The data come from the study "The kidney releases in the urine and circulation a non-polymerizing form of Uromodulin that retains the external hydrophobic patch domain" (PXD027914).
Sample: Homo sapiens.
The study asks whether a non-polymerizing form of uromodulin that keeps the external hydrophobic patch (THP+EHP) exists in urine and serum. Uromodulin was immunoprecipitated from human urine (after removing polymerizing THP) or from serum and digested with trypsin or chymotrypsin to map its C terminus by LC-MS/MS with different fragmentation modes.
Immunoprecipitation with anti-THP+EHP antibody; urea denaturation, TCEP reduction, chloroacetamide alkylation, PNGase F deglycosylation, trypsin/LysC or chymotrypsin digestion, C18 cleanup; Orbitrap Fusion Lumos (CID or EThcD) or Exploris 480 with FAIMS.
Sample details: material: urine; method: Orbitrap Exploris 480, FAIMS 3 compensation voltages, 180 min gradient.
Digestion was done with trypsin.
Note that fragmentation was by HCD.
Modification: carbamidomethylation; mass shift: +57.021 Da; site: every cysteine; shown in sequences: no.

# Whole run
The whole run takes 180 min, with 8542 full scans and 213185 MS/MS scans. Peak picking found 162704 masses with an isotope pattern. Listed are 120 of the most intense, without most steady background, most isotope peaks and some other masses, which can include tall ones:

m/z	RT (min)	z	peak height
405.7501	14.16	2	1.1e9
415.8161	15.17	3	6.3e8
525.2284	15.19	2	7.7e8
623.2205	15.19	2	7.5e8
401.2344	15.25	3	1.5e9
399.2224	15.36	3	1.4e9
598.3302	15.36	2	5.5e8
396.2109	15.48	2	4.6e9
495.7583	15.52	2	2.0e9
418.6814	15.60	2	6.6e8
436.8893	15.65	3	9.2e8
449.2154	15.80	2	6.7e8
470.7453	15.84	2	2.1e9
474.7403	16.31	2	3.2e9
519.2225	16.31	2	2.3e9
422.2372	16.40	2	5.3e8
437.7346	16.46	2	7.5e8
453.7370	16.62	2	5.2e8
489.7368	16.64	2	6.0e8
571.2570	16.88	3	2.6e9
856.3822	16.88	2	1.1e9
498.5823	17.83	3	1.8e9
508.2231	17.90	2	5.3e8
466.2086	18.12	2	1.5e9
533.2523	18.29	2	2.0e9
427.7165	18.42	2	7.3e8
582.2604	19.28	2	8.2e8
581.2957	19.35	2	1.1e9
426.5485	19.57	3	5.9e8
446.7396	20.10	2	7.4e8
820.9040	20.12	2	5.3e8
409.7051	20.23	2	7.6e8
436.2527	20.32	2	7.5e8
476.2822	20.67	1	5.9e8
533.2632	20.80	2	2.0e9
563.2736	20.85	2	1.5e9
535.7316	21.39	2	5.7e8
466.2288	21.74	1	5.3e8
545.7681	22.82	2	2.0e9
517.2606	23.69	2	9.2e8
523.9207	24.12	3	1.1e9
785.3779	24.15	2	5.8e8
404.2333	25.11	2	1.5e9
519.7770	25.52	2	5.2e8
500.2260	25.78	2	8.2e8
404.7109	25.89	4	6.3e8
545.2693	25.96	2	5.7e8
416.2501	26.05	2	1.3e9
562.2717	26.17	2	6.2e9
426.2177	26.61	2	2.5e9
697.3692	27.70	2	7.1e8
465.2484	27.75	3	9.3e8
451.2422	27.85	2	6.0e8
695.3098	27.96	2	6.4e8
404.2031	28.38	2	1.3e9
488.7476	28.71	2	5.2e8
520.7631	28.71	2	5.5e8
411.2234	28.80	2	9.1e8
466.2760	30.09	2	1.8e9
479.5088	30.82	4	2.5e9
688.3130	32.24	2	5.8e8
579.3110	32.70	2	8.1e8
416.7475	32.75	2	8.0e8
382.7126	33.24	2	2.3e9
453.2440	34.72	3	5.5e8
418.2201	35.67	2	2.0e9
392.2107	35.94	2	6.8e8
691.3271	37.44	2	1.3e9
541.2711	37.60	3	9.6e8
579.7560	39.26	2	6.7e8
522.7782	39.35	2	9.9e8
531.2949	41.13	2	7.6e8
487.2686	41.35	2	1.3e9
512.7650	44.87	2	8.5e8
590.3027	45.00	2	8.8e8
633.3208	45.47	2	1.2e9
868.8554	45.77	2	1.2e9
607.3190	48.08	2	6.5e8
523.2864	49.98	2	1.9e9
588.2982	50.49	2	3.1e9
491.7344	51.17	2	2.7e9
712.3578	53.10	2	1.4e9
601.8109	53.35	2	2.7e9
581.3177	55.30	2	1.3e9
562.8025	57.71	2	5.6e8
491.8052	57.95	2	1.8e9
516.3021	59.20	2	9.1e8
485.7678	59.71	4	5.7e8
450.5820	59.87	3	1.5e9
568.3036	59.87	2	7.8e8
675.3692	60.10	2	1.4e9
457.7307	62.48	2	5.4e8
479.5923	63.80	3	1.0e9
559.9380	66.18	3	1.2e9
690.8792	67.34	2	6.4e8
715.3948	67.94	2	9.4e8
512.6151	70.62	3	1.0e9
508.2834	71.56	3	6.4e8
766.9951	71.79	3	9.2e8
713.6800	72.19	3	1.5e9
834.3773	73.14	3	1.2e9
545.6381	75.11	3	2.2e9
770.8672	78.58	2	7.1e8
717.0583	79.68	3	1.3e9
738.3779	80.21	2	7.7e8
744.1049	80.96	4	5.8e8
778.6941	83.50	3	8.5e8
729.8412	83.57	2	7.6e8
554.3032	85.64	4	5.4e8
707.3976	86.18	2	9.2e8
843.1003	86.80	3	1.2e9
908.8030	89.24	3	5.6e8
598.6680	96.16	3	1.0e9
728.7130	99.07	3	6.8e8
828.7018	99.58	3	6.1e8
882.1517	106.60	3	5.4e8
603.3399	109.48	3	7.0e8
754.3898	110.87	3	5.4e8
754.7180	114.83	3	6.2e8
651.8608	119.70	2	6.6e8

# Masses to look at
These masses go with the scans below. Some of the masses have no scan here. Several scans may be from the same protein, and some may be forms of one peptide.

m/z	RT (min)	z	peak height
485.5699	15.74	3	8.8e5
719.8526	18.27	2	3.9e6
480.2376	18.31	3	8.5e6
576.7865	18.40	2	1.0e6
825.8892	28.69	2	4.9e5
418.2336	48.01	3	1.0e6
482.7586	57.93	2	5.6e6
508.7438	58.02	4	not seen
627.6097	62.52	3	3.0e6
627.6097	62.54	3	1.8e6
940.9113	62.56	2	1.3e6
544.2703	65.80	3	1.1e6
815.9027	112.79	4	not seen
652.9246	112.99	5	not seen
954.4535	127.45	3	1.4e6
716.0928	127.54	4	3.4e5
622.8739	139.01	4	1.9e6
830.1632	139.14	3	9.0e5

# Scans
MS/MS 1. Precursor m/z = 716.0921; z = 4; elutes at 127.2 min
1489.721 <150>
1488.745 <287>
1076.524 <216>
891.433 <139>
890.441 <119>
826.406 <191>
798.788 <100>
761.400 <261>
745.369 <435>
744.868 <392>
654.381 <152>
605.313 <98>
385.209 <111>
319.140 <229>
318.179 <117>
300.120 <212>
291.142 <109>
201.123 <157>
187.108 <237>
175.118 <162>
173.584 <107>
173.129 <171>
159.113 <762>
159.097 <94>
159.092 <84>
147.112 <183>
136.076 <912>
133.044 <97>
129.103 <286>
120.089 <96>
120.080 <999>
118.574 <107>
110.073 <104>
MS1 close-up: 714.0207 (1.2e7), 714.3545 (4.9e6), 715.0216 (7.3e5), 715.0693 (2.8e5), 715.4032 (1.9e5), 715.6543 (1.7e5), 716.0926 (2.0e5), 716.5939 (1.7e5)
Proposed sequence: SVSLTCMINGFYPSDISVEWEKNGK
Estimated confidence: 90%
Identified fragments:
F immonium 120.080
y1-H2O 129.103
C(cam) immonium 133.044
Y immonium 136.076
y1 147.112
W immonium 159.092
a2 159.113
int SL-CO 173.129
b2 187.108
int SL 201.123
int PSD 300.120
y3 318.179
int NGF 319.140
y13(2+) 744.868
y13(2+) iso1 745.369
y6 761.400
y14(2+) 826.406
y7 890.441
y15-NH3(2+) 891.433
y9 1076.524
y13 1488.745

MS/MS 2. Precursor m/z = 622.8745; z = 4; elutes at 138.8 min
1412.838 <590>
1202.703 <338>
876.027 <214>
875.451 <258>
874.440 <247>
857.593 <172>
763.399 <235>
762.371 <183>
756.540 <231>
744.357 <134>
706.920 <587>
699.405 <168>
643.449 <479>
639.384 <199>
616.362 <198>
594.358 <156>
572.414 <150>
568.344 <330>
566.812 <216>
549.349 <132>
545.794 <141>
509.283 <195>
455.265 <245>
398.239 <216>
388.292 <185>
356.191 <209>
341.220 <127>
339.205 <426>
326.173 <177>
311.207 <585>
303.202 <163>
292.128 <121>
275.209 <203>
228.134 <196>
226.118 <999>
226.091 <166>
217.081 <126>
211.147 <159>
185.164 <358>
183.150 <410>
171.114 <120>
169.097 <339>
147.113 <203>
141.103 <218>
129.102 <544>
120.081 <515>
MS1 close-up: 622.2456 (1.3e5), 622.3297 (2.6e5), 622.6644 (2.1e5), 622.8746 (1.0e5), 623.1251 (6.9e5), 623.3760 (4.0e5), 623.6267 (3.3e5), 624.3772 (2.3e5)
Proposed sequence: VIQNLAVPAGLPLN[Deamidated]ETTLAALLKK
Estimated confidence: 95%
Identified fragments:
y1-H2O 129.102
y1 147.113
a2 185.164
int PAG 226.118
y2 275.209
int PLN[Deamidated] 326.173
int AVPA 339.205
b3 341.220
int IQN 356.191
y3 388.292
int NLAV 398.239
b4 455.265
b5 568.344
y5 572.414
b6 639.384
y6 643.449
y13(2+) 706.920
y7 756.540
y8 857.593
y17(2+) 876.027
y11 1202.703
y13 1412.838

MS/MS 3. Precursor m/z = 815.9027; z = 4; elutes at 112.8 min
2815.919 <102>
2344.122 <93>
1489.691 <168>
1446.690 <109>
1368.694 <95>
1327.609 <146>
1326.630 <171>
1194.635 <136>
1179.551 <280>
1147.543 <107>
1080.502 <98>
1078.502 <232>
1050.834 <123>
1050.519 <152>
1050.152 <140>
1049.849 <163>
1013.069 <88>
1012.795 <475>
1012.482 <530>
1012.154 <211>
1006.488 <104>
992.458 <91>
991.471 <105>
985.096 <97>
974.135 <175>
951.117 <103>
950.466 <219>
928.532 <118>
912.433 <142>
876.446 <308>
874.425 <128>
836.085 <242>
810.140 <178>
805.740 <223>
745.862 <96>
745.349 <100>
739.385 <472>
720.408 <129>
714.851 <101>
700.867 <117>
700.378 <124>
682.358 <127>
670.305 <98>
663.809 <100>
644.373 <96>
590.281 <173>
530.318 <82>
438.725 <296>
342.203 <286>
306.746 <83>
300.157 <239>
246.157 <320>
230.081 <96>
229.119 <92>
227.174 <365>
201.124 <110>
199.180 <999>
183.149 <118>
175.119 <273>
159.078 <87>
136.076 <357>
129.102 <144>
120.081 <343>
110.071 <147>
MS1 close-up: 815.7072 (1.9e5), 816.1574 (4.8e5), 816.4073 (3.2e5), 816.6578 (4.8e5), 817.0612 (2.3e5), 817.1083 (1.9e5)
Proposed sequence: ILDAIDDFGLRN[Deamidated]NTLVYFTSDHGGHLEAR
Estimated confidence: 45%
Not ruled out: ILDAIDDFGLRNN[Deamidated]TLVYFTSDHGGHLEAR (40%)
Identified fragments (top candidate):
H immonium 110.071
F immonium 120.081
Y immonium 136.076
y1 175.119
a2 199.180
int LD-CO 201.124
b2 227.174
int LD 229.119
y2 246.157
int LDA 300.157
b3 342.203
y8(2+) 438.725
y11(2+) 590.281
y12(2+) 663.809
y6 682.358
y7 739.385
y13(2+) 745.349
y8 876.446
y24(3+) 912.433
y17-NH3(2+) 950.466
y9 991.471
y27(3+) 1012.154
y27(3+) iso1 1012.482
y28(3+) 1049.849
y10 1078.502
y11 1179.551
y12 1326.630
y13 1489.691

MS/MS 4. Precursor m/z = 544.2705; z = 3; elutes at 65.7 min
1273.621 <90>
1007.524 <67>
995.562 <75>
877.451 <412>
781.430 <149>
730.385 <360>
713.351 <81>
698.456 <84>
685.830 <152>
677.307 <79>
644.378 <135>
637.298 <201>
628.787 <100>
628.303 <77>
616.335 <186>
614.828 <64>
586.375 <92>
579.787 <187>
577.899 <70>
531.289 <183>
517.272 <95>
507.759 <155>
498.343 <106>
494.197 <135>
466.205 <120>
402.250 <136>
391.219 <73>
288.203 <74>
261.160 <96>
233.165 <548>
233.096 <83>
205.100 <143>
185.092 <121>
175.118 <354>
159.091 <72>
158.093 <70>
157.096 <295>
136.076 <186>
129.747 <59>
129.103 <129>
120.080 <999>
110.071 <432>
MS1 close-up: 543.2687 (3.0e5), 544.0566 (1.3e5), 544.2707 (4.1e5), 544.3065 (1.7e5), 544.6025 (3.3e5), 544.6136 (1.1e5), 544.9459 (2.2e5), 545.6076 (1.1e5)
Proposed sequence: IFPDSGHFNVDNIR
Estimated confidence: 99%
Identified fragments:
H immonium 110.071
F immonium 120.080
y1-NH3 158.093
y1 175.118
a2 233.165
b2 261.160
y2 288.203
y3 402.250
int PDSGH 494.197
y8(2+) 507.759
y4 517.272
y10(2+) 579.787
y5 616.335
y11-NH3(2+) 628.787
y11(2+) 637.298
y12-NH3(2+) 677.307
y12(2+) 685.830
y6-NH3 713.351
y6 730.385
y7 877.451

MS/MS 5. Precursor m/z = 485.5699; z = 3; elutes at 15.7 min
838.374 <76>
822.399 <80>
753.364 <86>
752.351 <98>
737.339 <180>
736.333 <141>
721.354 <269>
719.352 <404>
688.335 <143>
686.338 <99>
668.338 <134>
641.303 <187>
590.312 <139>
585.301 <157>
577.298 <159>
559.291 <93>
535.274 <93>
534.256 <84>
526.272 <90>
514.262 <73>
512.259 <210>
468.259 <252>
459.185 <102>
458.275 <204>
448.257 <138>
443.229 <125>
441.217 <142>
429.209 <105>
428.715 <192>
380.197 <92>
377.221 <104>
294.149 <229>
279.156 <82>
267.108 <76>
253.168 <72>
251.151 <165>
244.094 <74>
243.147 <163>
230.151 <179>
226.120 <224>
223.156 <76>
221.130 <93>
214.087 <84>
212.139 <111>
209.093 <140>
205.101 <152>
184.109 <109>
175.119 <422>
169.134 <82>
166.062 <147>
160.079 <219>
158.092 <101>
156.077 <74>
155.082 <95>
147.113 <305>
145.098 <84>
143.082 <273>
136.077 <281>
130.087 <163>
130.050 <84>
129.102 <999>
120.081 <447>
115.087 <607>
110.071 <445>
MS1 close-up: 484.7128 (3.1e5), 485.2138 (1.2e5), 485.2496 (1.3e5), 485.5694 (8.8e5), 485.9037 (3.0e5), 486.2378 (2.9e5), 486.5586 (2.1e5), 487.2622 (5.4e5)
Proposed sequence: AANKEATQEAFM[Oxidation]K
Estimated confidence: 99%
Identified fragments:
a2 115.087
F immonium 120.081
y1-H2O 129.102
y1-NH3 130.087
b2 143.082
y1 147.113
b4-H2O(2+) 184.109
y2-CH4SO 230.151
y2 294.149
y3-CH4SO 377.221
y3 441.217
int ANKE 443.229
y4-CH4SO 448.257
y4 512.259
b5 514.262
y5-CH4SO 577.298
b6 585.301
y5 641.303
b7-H2O 668.338
b7 686.338

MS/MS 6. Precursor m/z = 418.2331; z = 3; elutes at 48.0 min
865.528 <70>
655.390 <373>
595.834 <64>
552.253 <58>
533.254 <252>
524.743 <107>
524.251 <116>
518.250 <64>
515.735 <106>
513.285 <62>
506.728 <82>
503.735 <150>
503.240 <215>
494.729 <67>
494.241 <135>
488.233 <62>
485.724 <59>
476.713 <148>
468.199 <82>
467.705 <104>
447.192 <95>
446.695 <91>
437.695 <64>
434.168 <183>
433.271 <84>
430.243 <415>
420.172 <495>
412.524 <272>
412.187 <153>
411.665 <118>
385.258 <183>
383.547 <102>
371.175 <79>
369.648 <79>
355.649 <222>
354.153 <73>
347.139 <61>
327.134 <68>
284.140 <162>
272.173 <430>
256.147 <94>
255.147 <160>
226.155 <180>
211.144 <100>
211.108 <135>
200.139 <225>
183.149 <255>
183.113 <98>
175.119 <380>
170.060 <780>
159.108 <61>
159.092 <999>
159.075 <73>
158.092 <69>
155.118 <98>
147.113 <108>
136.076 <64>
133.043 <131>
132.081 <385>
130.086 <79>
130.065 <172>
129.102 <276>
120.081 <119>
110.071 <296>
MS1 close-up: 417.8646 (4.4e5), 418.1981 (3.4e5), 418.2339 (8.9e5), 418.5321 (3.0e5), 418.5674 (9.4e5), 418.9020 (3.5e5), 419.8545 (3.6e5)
Proposed sequence: NLCPLPKPWK
Estimated confidence: 98%
Identified fragments:
y1-H2O 129.102
y1-NH3 130.086
C(cam) immonium 133.043
y1 147.113
W immonium 159.092
a2 200.139
b2-NH3 211.108
int LCP 371.175
y3 430.243
y7(2+) 433.271
b4-NH3 468.199
y8(2+) 513.285
y5 655.390
y7 865.528

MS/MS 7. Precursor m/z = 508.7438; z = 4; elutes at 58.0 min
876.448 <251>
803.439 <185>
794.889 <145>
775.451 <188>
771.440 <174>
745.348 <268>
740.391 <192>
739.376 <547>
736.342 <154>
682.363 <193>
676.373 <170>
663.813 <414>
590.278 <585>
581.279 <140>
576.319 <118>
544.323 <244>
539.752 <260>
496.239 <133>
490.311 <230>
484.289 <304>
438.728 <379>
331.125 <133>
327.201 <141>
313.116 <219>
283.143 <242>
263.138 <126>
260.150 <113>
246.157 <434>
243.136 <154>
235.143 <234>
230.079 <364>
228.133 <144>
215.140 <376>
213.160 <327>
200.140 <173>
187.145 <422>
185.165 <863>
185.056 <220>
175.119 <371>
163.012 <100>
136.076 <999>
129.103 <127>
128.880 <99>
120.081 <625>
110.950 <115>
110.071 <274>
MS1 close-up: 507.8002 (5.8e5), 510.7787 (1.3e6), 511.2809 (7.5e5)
Proposed sequence: NN[Deamidated]TLVYFTSDHGGHLEAR
Estimated confidence: 55%
Not ruled out: N[Deamidated]NTLVYFTSDHGGHLEAR (35%)
Identified fragments (top candidate):
H immonium 110.071
F immonium 120.081
Y immonium 136.076
y1 175.119
int LV-CO 185.165
int TL-CO 187.145
int LV 213.160
int TL 215.140
b2 230.079
int VY-CO 235.143
int LE 243.136
y2 246.157
int VY 263.138
b3-H2O 313.116
b3 331.125
y8(2+) 438.728
y9(2+) 496.239
y10(2+) 539.752
y11-H2O(2+) 581.279
y11(2+) 590.278
y12(2+) 663.813
y6 682.363
y13-H2O(2+) 736.342
y7 739.376
y13(2+) 745.348
y14(2+) 794.889
y8 876.448

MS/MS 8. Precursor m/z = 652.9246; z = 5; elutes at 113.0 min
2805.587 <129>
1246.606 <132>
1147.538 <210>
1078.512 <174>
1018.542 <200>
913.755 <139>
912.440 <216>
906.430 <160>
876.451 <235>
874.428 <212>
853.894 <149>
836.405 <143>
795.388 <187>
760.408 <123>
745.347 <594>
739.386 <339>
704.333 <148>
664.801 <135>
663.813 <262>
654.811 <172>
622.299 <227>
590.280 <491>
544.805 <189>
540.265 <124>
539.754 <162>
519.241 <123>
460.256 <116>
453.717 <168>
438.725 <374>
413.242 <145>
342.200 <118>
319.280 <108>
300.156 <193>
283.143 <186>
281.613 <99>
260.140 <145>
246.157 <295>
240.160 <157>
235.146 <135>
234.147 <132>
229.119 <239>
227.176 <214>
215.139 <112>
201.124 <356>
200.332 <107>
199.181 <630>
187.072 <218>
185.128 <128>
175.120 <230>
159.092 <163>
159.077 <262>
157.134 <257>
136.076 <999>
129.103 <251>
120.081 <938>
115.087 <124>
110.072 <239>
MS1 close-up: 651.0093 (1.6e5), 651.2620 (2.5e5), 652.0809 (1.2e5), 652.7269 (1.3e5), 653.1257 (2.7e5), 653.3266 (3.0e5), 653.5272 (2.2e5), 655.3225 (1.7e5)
Proposed sequence: ILDAIDDFGLRN[Deamidated]NTLVYFTSDHGGHLEAR
Estimated confidence: 45%
Not ruled out: ILDAIDDFGLRNN[Deamidated]TLVYFTSDHGGHLEAR (45%)
Identified fragments (top candidate):
H immonium 110.072
F immonium 120.081
Y immonium 136.076
int AI-CO 157.134
int DA-CO 159.077
y1 175.120
int AI 185.128
int DA 187.072
a2 199.181
int LD-CO 201.124
int TL 215.139
b2 227.176
int LD 229.119
y2 246.157
int LDA 300.156
b3 342.200
b4 413.242
y8(2+) 438.725
y10(2+) 539.754
y11(2+) 590.280
y12-H2O(2+) 654.811
y12(2+) 663.813
y7 739.386
y13(2+) 745.347
y8 876.451
y24(3+) 912.440
y10 1078.512

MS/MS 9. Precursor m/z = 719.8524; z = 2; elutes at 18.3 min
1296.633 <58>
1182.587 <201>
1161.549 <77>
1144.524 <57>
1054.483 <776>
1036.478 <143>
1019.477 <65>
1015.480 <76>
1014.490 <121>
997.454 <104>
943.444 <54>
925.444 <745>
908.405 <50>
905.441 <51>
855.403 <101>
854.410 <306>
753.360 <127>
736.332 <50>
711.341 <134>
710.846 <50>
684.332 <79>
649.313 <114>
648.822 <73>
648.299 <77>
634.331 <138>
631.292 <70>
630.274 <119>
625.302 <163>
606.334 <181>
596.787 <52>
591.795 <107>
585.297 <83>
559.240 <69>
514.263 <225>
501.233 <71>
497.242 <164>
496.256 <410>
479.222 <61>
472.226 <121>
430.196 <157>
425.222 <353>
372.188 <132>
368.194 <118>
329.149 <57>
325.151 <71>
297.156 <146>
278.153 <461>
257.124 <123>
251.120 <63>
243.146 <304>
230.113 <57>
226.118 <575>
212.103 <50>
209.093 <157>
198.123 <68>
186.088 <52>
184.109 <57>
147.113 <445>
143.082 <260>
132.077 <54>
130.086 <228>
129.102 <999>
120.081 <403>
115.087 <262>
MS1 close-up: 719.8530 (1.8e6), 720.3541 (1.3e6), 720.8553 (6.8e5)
Relative to scan 5, this peptide measures about 16.00 Da lighter. Shared peaks include that scan's b2, b5, b6 and y1. Shifted by that mass: scan 5's y2 to 278.153, y3 to 425.222, y4 to 496.256, y5 to 625.302.
Proposed sequence: AANKEATQEAFMK
Estimated confidence: 99%
Identified fragments:
a2 115.087
F immonium 120.081
y1-H2O 129.102
y1-NH3 130.086
b2 143.082
y1 147.113
int AN 186.088
int TQ-H2O 212.103
int TQ 230.113
int NK 243.146
b3 257.124
y2 278.153
b4-NH3 368.194
int NKE 372.188
y3 425.222
int EATQ 430.196
b9(2+) 472.226
y4 496.256
b5-NH3 497.242
b5 514.263
b6 585.297
y10(2+) 591.795
y5 625.302
y11(2+) 648.822
y12(2+) 684.332
precursor-H2O(2+) 710.846
precursor-NH3(2+) 711.341
y6-NH3 736.332
y6 753.360
y7 854.410
y8-NH3 908.405
y8 925.444
b9 943.444
b10-NH3 997.454
b10 1014.490
y9-H2O 1036.478
y9 1054.483
b11-NH3 1144.524
b11 1161.549
y10 1182.587
y11 1296.633

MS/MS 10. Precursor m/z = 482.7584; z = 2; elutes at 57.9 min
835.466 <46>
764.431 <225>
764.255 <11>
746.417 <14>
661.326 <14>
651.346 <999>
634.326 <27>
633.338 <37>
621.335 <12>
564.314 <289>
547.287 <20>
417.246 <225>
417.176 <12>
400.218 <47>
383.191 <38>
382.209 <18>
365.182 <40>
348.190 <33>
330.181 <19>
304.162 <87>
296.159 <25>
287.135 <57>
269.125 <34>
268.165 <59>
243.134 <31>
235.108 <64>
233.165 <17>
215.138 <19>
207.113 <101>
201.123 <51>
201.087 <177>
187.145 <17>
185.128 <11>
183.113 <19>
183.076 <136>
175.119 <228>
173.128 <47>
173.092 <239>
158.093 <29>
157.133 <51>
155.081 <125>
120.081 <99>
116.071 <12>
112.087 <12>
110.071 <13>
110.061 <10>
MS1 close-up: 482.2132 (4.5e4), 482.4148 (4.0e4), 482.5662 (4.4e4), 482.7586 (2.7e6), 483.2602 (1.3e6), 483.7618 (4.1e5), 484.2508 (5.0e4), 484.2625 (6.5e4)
Proposed sequence: EAISFLER
Estimated confidence: 99%
Identified fragments:
R-NH3 immonium 112.087
F immonium 120.081
int AI-CO 157.133
y1-NH3 158.093
a2 173.092
int IS-CO 173.128
y1 175.119
b2-H2O 183.076
int IS-H2O 183.113
int AI 185.128
b2 201.087
int IS 201.123
int SF-CO 207.113
int LE-CO 215.138
int SF 235.108
int LE 243.134
y2-NH3 287.135
b3-H2O 296.159
y2 304.162
int ISF-H2O 330.181
int ISF 348.190
b4-H2O 383.191
y3-NH3 400.218
y3 417.246
y4-NH3 547.287
y4 564.314
y5-H2O 633.338
y5-NH3 634.326
y5 651.346
y6-H2O 746.417
y6 764.431
y7 835.466

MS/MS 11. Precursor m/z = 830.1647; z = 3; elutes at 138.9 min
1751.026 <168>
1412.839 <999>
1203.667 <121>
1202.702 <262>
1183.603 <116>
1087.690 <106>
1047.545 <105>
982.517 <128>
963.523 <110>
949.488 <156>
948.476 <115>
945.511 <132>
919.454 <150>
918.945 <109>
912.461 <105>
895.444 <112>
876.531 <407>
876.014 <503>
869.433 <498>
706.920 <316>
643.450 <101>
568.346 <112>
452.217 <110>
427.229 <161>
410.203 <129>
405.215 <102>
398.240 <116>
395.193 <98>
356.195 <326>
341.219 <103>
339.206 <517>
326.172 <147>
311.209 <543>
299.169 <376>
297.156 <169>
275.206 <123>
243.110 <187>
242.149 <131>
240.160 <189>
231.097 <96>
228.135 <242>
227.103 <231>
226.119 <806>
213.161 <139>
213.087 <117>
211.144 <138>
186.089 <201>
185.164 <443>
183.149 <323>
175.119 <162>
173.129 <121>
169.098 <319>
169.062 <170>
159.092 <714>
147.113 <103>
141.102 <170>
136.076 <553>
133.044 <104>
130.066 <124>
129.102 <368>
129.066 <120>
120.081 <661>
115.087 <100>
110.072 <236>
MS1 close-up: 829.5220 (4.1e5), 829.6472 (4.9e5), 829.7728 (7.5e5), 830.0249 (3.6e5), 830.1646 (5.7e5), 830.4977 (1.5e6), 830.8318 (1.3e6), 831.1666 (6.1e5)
The same neutral mass as scan 2, in a different charge state and at about the same time. Shared peaks include scan 2's b5, y1, y2, y6, y11, y13, y13(2+) and y17(2+).
Proposed sequence: VIQNLAVPAGLPLN[Deamidated]ETTLAALLKK
Estimated confidence: 85%
Identified fragments:
y1-H2O 129.102
y1 147.113
a2 185.164
b2 213.161
int PAG 226.119
int AGL 242.149
y2 275.206
int NLA 299.169
int PLN[Deamidated] 326.172
b3 341.219
int IQN 356.195
int NLAV 398.240
int QNLA 427.229
b5 568.346
y6 643.450
y13(2+) 706.920
y17(2+) 876.014
y10 1087.690
y11 1202.702
y13 1412.839
y17 1751.026

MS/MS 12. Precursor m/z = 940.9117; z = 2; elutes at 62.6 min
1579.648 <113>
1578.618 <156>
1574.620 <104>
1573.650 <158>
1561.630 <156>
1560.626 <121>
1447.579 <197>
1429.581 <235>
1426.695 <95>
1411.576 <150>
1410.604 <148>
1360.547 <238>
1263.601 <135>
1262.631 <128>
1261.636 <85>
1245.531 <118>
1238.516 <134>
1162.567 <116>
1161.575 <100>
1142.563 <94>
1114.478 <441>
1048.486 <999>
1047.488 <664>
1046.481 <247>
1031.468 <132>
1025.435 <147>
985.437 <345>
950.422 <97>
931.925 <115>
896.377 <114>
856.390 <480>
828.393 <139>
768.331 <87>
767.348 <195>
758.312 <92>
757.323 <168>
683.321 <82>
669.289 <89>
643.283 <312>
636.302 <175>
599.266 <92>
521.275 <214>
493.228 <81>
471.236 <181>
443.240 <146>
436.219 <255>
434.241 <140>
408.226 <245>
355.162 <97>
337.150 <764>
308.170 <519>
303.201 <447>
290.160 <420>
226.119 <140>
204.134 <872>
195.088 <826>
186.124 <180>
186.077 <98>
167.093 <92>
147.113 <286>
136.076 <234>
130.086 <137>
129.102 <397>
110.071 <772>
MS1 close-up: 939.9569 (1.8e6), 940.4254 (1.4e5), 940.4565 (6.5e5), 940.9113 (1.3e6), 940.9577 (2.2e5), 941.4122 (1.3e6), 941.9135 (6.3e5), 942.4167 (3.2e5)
Proposed sequence: HGLYGDNVEEMDSMVGK
Estimated confidence: 99%
Identified fragments:
H immonium 110.071
y1-H2O 129.102
y1-NH3 130.086
Y immonium 136.076
y1 147.113
a2 167.093
y2-H2O 186.124
b2 195.088
y2 204.134
b3-H2O 290.160
y3 303.201
b3 308.170
y4 434.241
a4 443.240
b4 471.236
b9(2+) 493.228
y5 521.275
y6 636.302
b6 643.283
b7 757.323
y7 767.348
b8 856.390
y8 896.377
b9 985.437
y9 1025.435
b10 1114.478
b11 1245.531
b12 1360.547
y13 1410.604
b13-H2O 1429.581
b13 1447.579
b14-H2O 1560.626
b14-H2O iso1 1561.630
y14 1573.650
b14 1578.618

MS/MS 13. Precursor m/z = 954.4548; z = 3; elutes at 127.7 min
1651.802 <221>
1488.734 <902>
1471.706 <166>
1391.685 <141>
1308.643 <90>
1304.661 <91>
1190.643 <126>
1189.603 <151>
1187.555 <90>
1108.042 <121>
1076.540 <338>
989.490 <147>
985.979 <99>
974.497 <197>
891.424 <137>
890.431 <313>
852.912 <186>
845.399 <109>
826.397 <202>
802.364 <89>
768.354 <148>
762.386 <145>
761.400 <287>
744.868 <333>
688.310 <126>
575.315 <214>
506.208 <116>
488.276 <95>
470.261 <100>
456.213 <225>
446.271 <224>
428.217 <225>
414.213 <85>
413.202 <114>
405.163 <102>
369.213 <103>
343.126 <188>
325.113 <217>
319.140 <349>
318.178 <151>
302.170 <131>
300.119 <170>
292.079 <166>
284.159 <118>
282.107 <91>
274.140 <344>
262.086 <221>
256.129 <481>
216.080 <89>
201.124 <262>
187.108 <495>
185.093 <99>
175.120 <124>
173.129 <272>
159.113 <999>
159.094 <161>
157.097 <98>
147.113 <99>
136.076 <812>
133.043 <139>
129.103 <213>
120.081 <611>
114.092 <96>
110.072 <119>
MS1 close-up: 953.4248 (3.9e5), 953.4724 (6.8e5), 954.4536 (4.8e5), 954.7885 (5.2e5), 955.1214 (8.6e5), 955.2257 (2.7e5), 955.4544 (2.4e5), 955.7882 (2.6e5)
Same neutral mass as scan 1, in a different charge state and at about the same time. The peaks in common include scan 1's y1, y3, y6, y7, y9, y13, y13(2+) and y14(2+).
Proposed sequence: SVSLTCMINGFYPSDISVEWEKNGK
Estimated confidence: 99%
Identified fragments:
F immonium 120.081
y1-H2O 129.103
C(cam) immonium 133.043
Y immonium 136.076
y1 147.113
int PS-CO 157.097
W immonium 159.094
a2 159.113
int SL-CO 173.129
int PS 185.093
b2 187.108
int SL 201.124
b3-H2O 256.129
int TC 262.086
b3 274.140
int PSD-H2O 282.107
int SLT-H2O 284.159
int CM 292.079
int PSD 300.119
int SLT 302.170
y3 318.178
int NGF 319.140
b4-H2O 369.213
int CMI 405.163
int PSDI 413.202
y4 446.271
b5-H2O 470.261
b5 488.276
int LTCM 506.208
y5 575.315
y13(2+) 744.868
y6 761.400
y14(2+) 826.397
y7 890.431
y15-NH3(2+) 891.424
y8 989.490
y9 1076.540
y20(2+) 1187.555
y10 1189.603
y11 1304.661
y12 1391.685
y13-NH3 1471.706
y13 1488.734
y14 1651.802

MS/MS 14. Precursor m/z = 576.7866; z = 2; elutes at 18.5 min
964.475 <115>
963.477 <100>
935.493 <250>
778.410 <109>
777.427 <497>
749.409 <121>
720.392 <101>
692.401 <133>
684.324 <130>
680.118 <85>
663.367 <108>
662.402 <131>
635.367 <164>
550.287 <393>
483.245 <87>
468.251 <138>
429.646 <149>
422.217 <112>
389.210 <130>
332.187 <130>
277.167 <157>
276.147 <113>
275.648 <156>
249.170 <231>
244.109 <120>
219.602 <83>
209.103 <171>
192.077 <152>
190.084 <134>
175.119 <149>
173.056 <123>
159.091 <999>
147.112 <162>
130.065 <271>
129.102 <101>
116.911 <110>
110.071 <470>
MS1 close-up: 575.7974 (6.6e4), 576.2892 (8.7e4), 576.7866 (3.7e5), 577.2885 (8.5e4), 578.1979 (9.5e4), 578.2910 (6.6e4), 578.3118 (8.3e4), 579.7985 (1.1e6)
Proposed sequence: RGHAQLGGWNG
Estimated confidence: 99%
Identified fragments:
H immonium 110.071
W immonium 159.091
y2-NH3 173.056
y2 190.084
int HA 209.103
int GW 244.109
b5(2+) 275.648
b6(2+) 332.187
b8(2+) 389.210
b4 422.217
b5 550.287
b6 663.367
a7 692.401
b7 720.392
a9 935.493
b9 963.477
b9 iso1 964.475

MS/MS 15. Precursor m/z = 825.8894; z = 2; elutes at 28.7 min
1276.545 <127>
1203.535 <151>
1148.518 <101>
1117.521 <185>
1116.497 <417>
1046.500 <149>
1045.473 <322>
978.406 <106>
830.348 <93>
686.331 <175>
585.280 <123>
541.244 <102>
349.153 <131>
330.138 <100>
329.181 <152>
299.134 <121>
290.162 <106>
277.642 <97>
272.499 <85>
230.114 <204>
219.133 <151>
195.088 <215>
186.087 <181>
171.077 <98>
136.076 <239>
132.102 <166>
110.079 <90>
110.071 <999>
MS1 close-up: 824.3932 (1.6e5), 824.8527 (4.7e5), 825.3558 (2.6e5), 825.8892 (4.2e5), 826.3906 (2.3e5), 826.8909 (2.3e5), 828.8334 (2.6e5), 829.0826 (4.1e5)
Proposed sequence: GQYVHTGSSGAASTQSL
Estimated confidence: 99%
Identified fragments:
H immonium 110.071
y1 132.102
Y immonium 136.076
b2 186.087
y2 219.133
int TQ 230.114
y3-H2O 329.181
b3 349.153
b5 585.280
b6 686.331
b11 1045.473
b12 1116.497
b13 1203.535

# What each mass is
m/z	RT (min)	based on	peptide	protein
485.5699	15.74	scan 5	AANKEATQEAFM[Oxidation]K	ALDOB
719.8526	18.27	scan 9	AANKEATQEAFMK	ALDOB
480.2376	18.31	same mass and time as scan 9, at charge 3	AANKEATQEAFMK	ALDOB
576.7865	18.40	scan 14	RGHAQLGGWNG	ARSF
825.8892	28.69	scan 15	GQYVHTGSSGAASTQSL	ALDOB
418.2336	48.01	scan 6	NLCPLPKPWK	ALDOB
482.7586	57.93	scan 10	EAISFLER	ARSF
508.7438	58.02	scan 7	NN[Deamidated]TLVYFTSDHGGHLEAR (uncertain)	ARSF
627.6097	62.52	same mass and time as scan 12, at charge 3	HGLYGDNVEEMDSMVGK	ARSF
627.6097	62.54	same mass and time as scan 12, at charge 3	HGLYGDNVEEMDSMVGK	ARSF
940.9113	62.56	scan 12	HGLYGDNVEEMDSMVGK	ARSF
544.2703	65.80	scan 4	IFPDSGHFNVDNIR	CCT8
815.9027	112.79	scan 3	ILDAIDDFGLRN[Deamidated]NTLVYFTSDHGGHLEAR (site uncertain)	ARSF
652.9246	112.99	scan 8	ILDAIDDFGLRN[Deamidated]NTLVYFTSDHGGHLEAR (uncertain)	ARSF
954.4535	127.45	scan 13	SVSLTCMINGFYPSDISVEWEKNGK	-
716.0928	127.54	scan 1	SVSLTCMINGFYPSDISVEWEKNGK	-
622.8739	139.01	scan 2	VIQNLAVPAGLPLN[Deamidated]ETTLAALLKK	ARSF
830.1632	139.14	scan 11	VIQNLAVPAGLPLN[Deamidated]ETTLAALLKK	ARSF

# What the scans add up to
- Scans 2, 3, 7, 8, 10, 11, 12 and 14: 6 peptides of Arylsulfatase F (ARSF, P54793). These scans cover residues 104-127, 270-277 and 308-364 of its 590 residues.
- Scans 5, 6, 9 and 15: 3 peptides of Fructose-bisphosphate aldolase B (ALDOB, P05062). These scans cover residues 288-297, 318-330 and 341-357 of its 364 residues.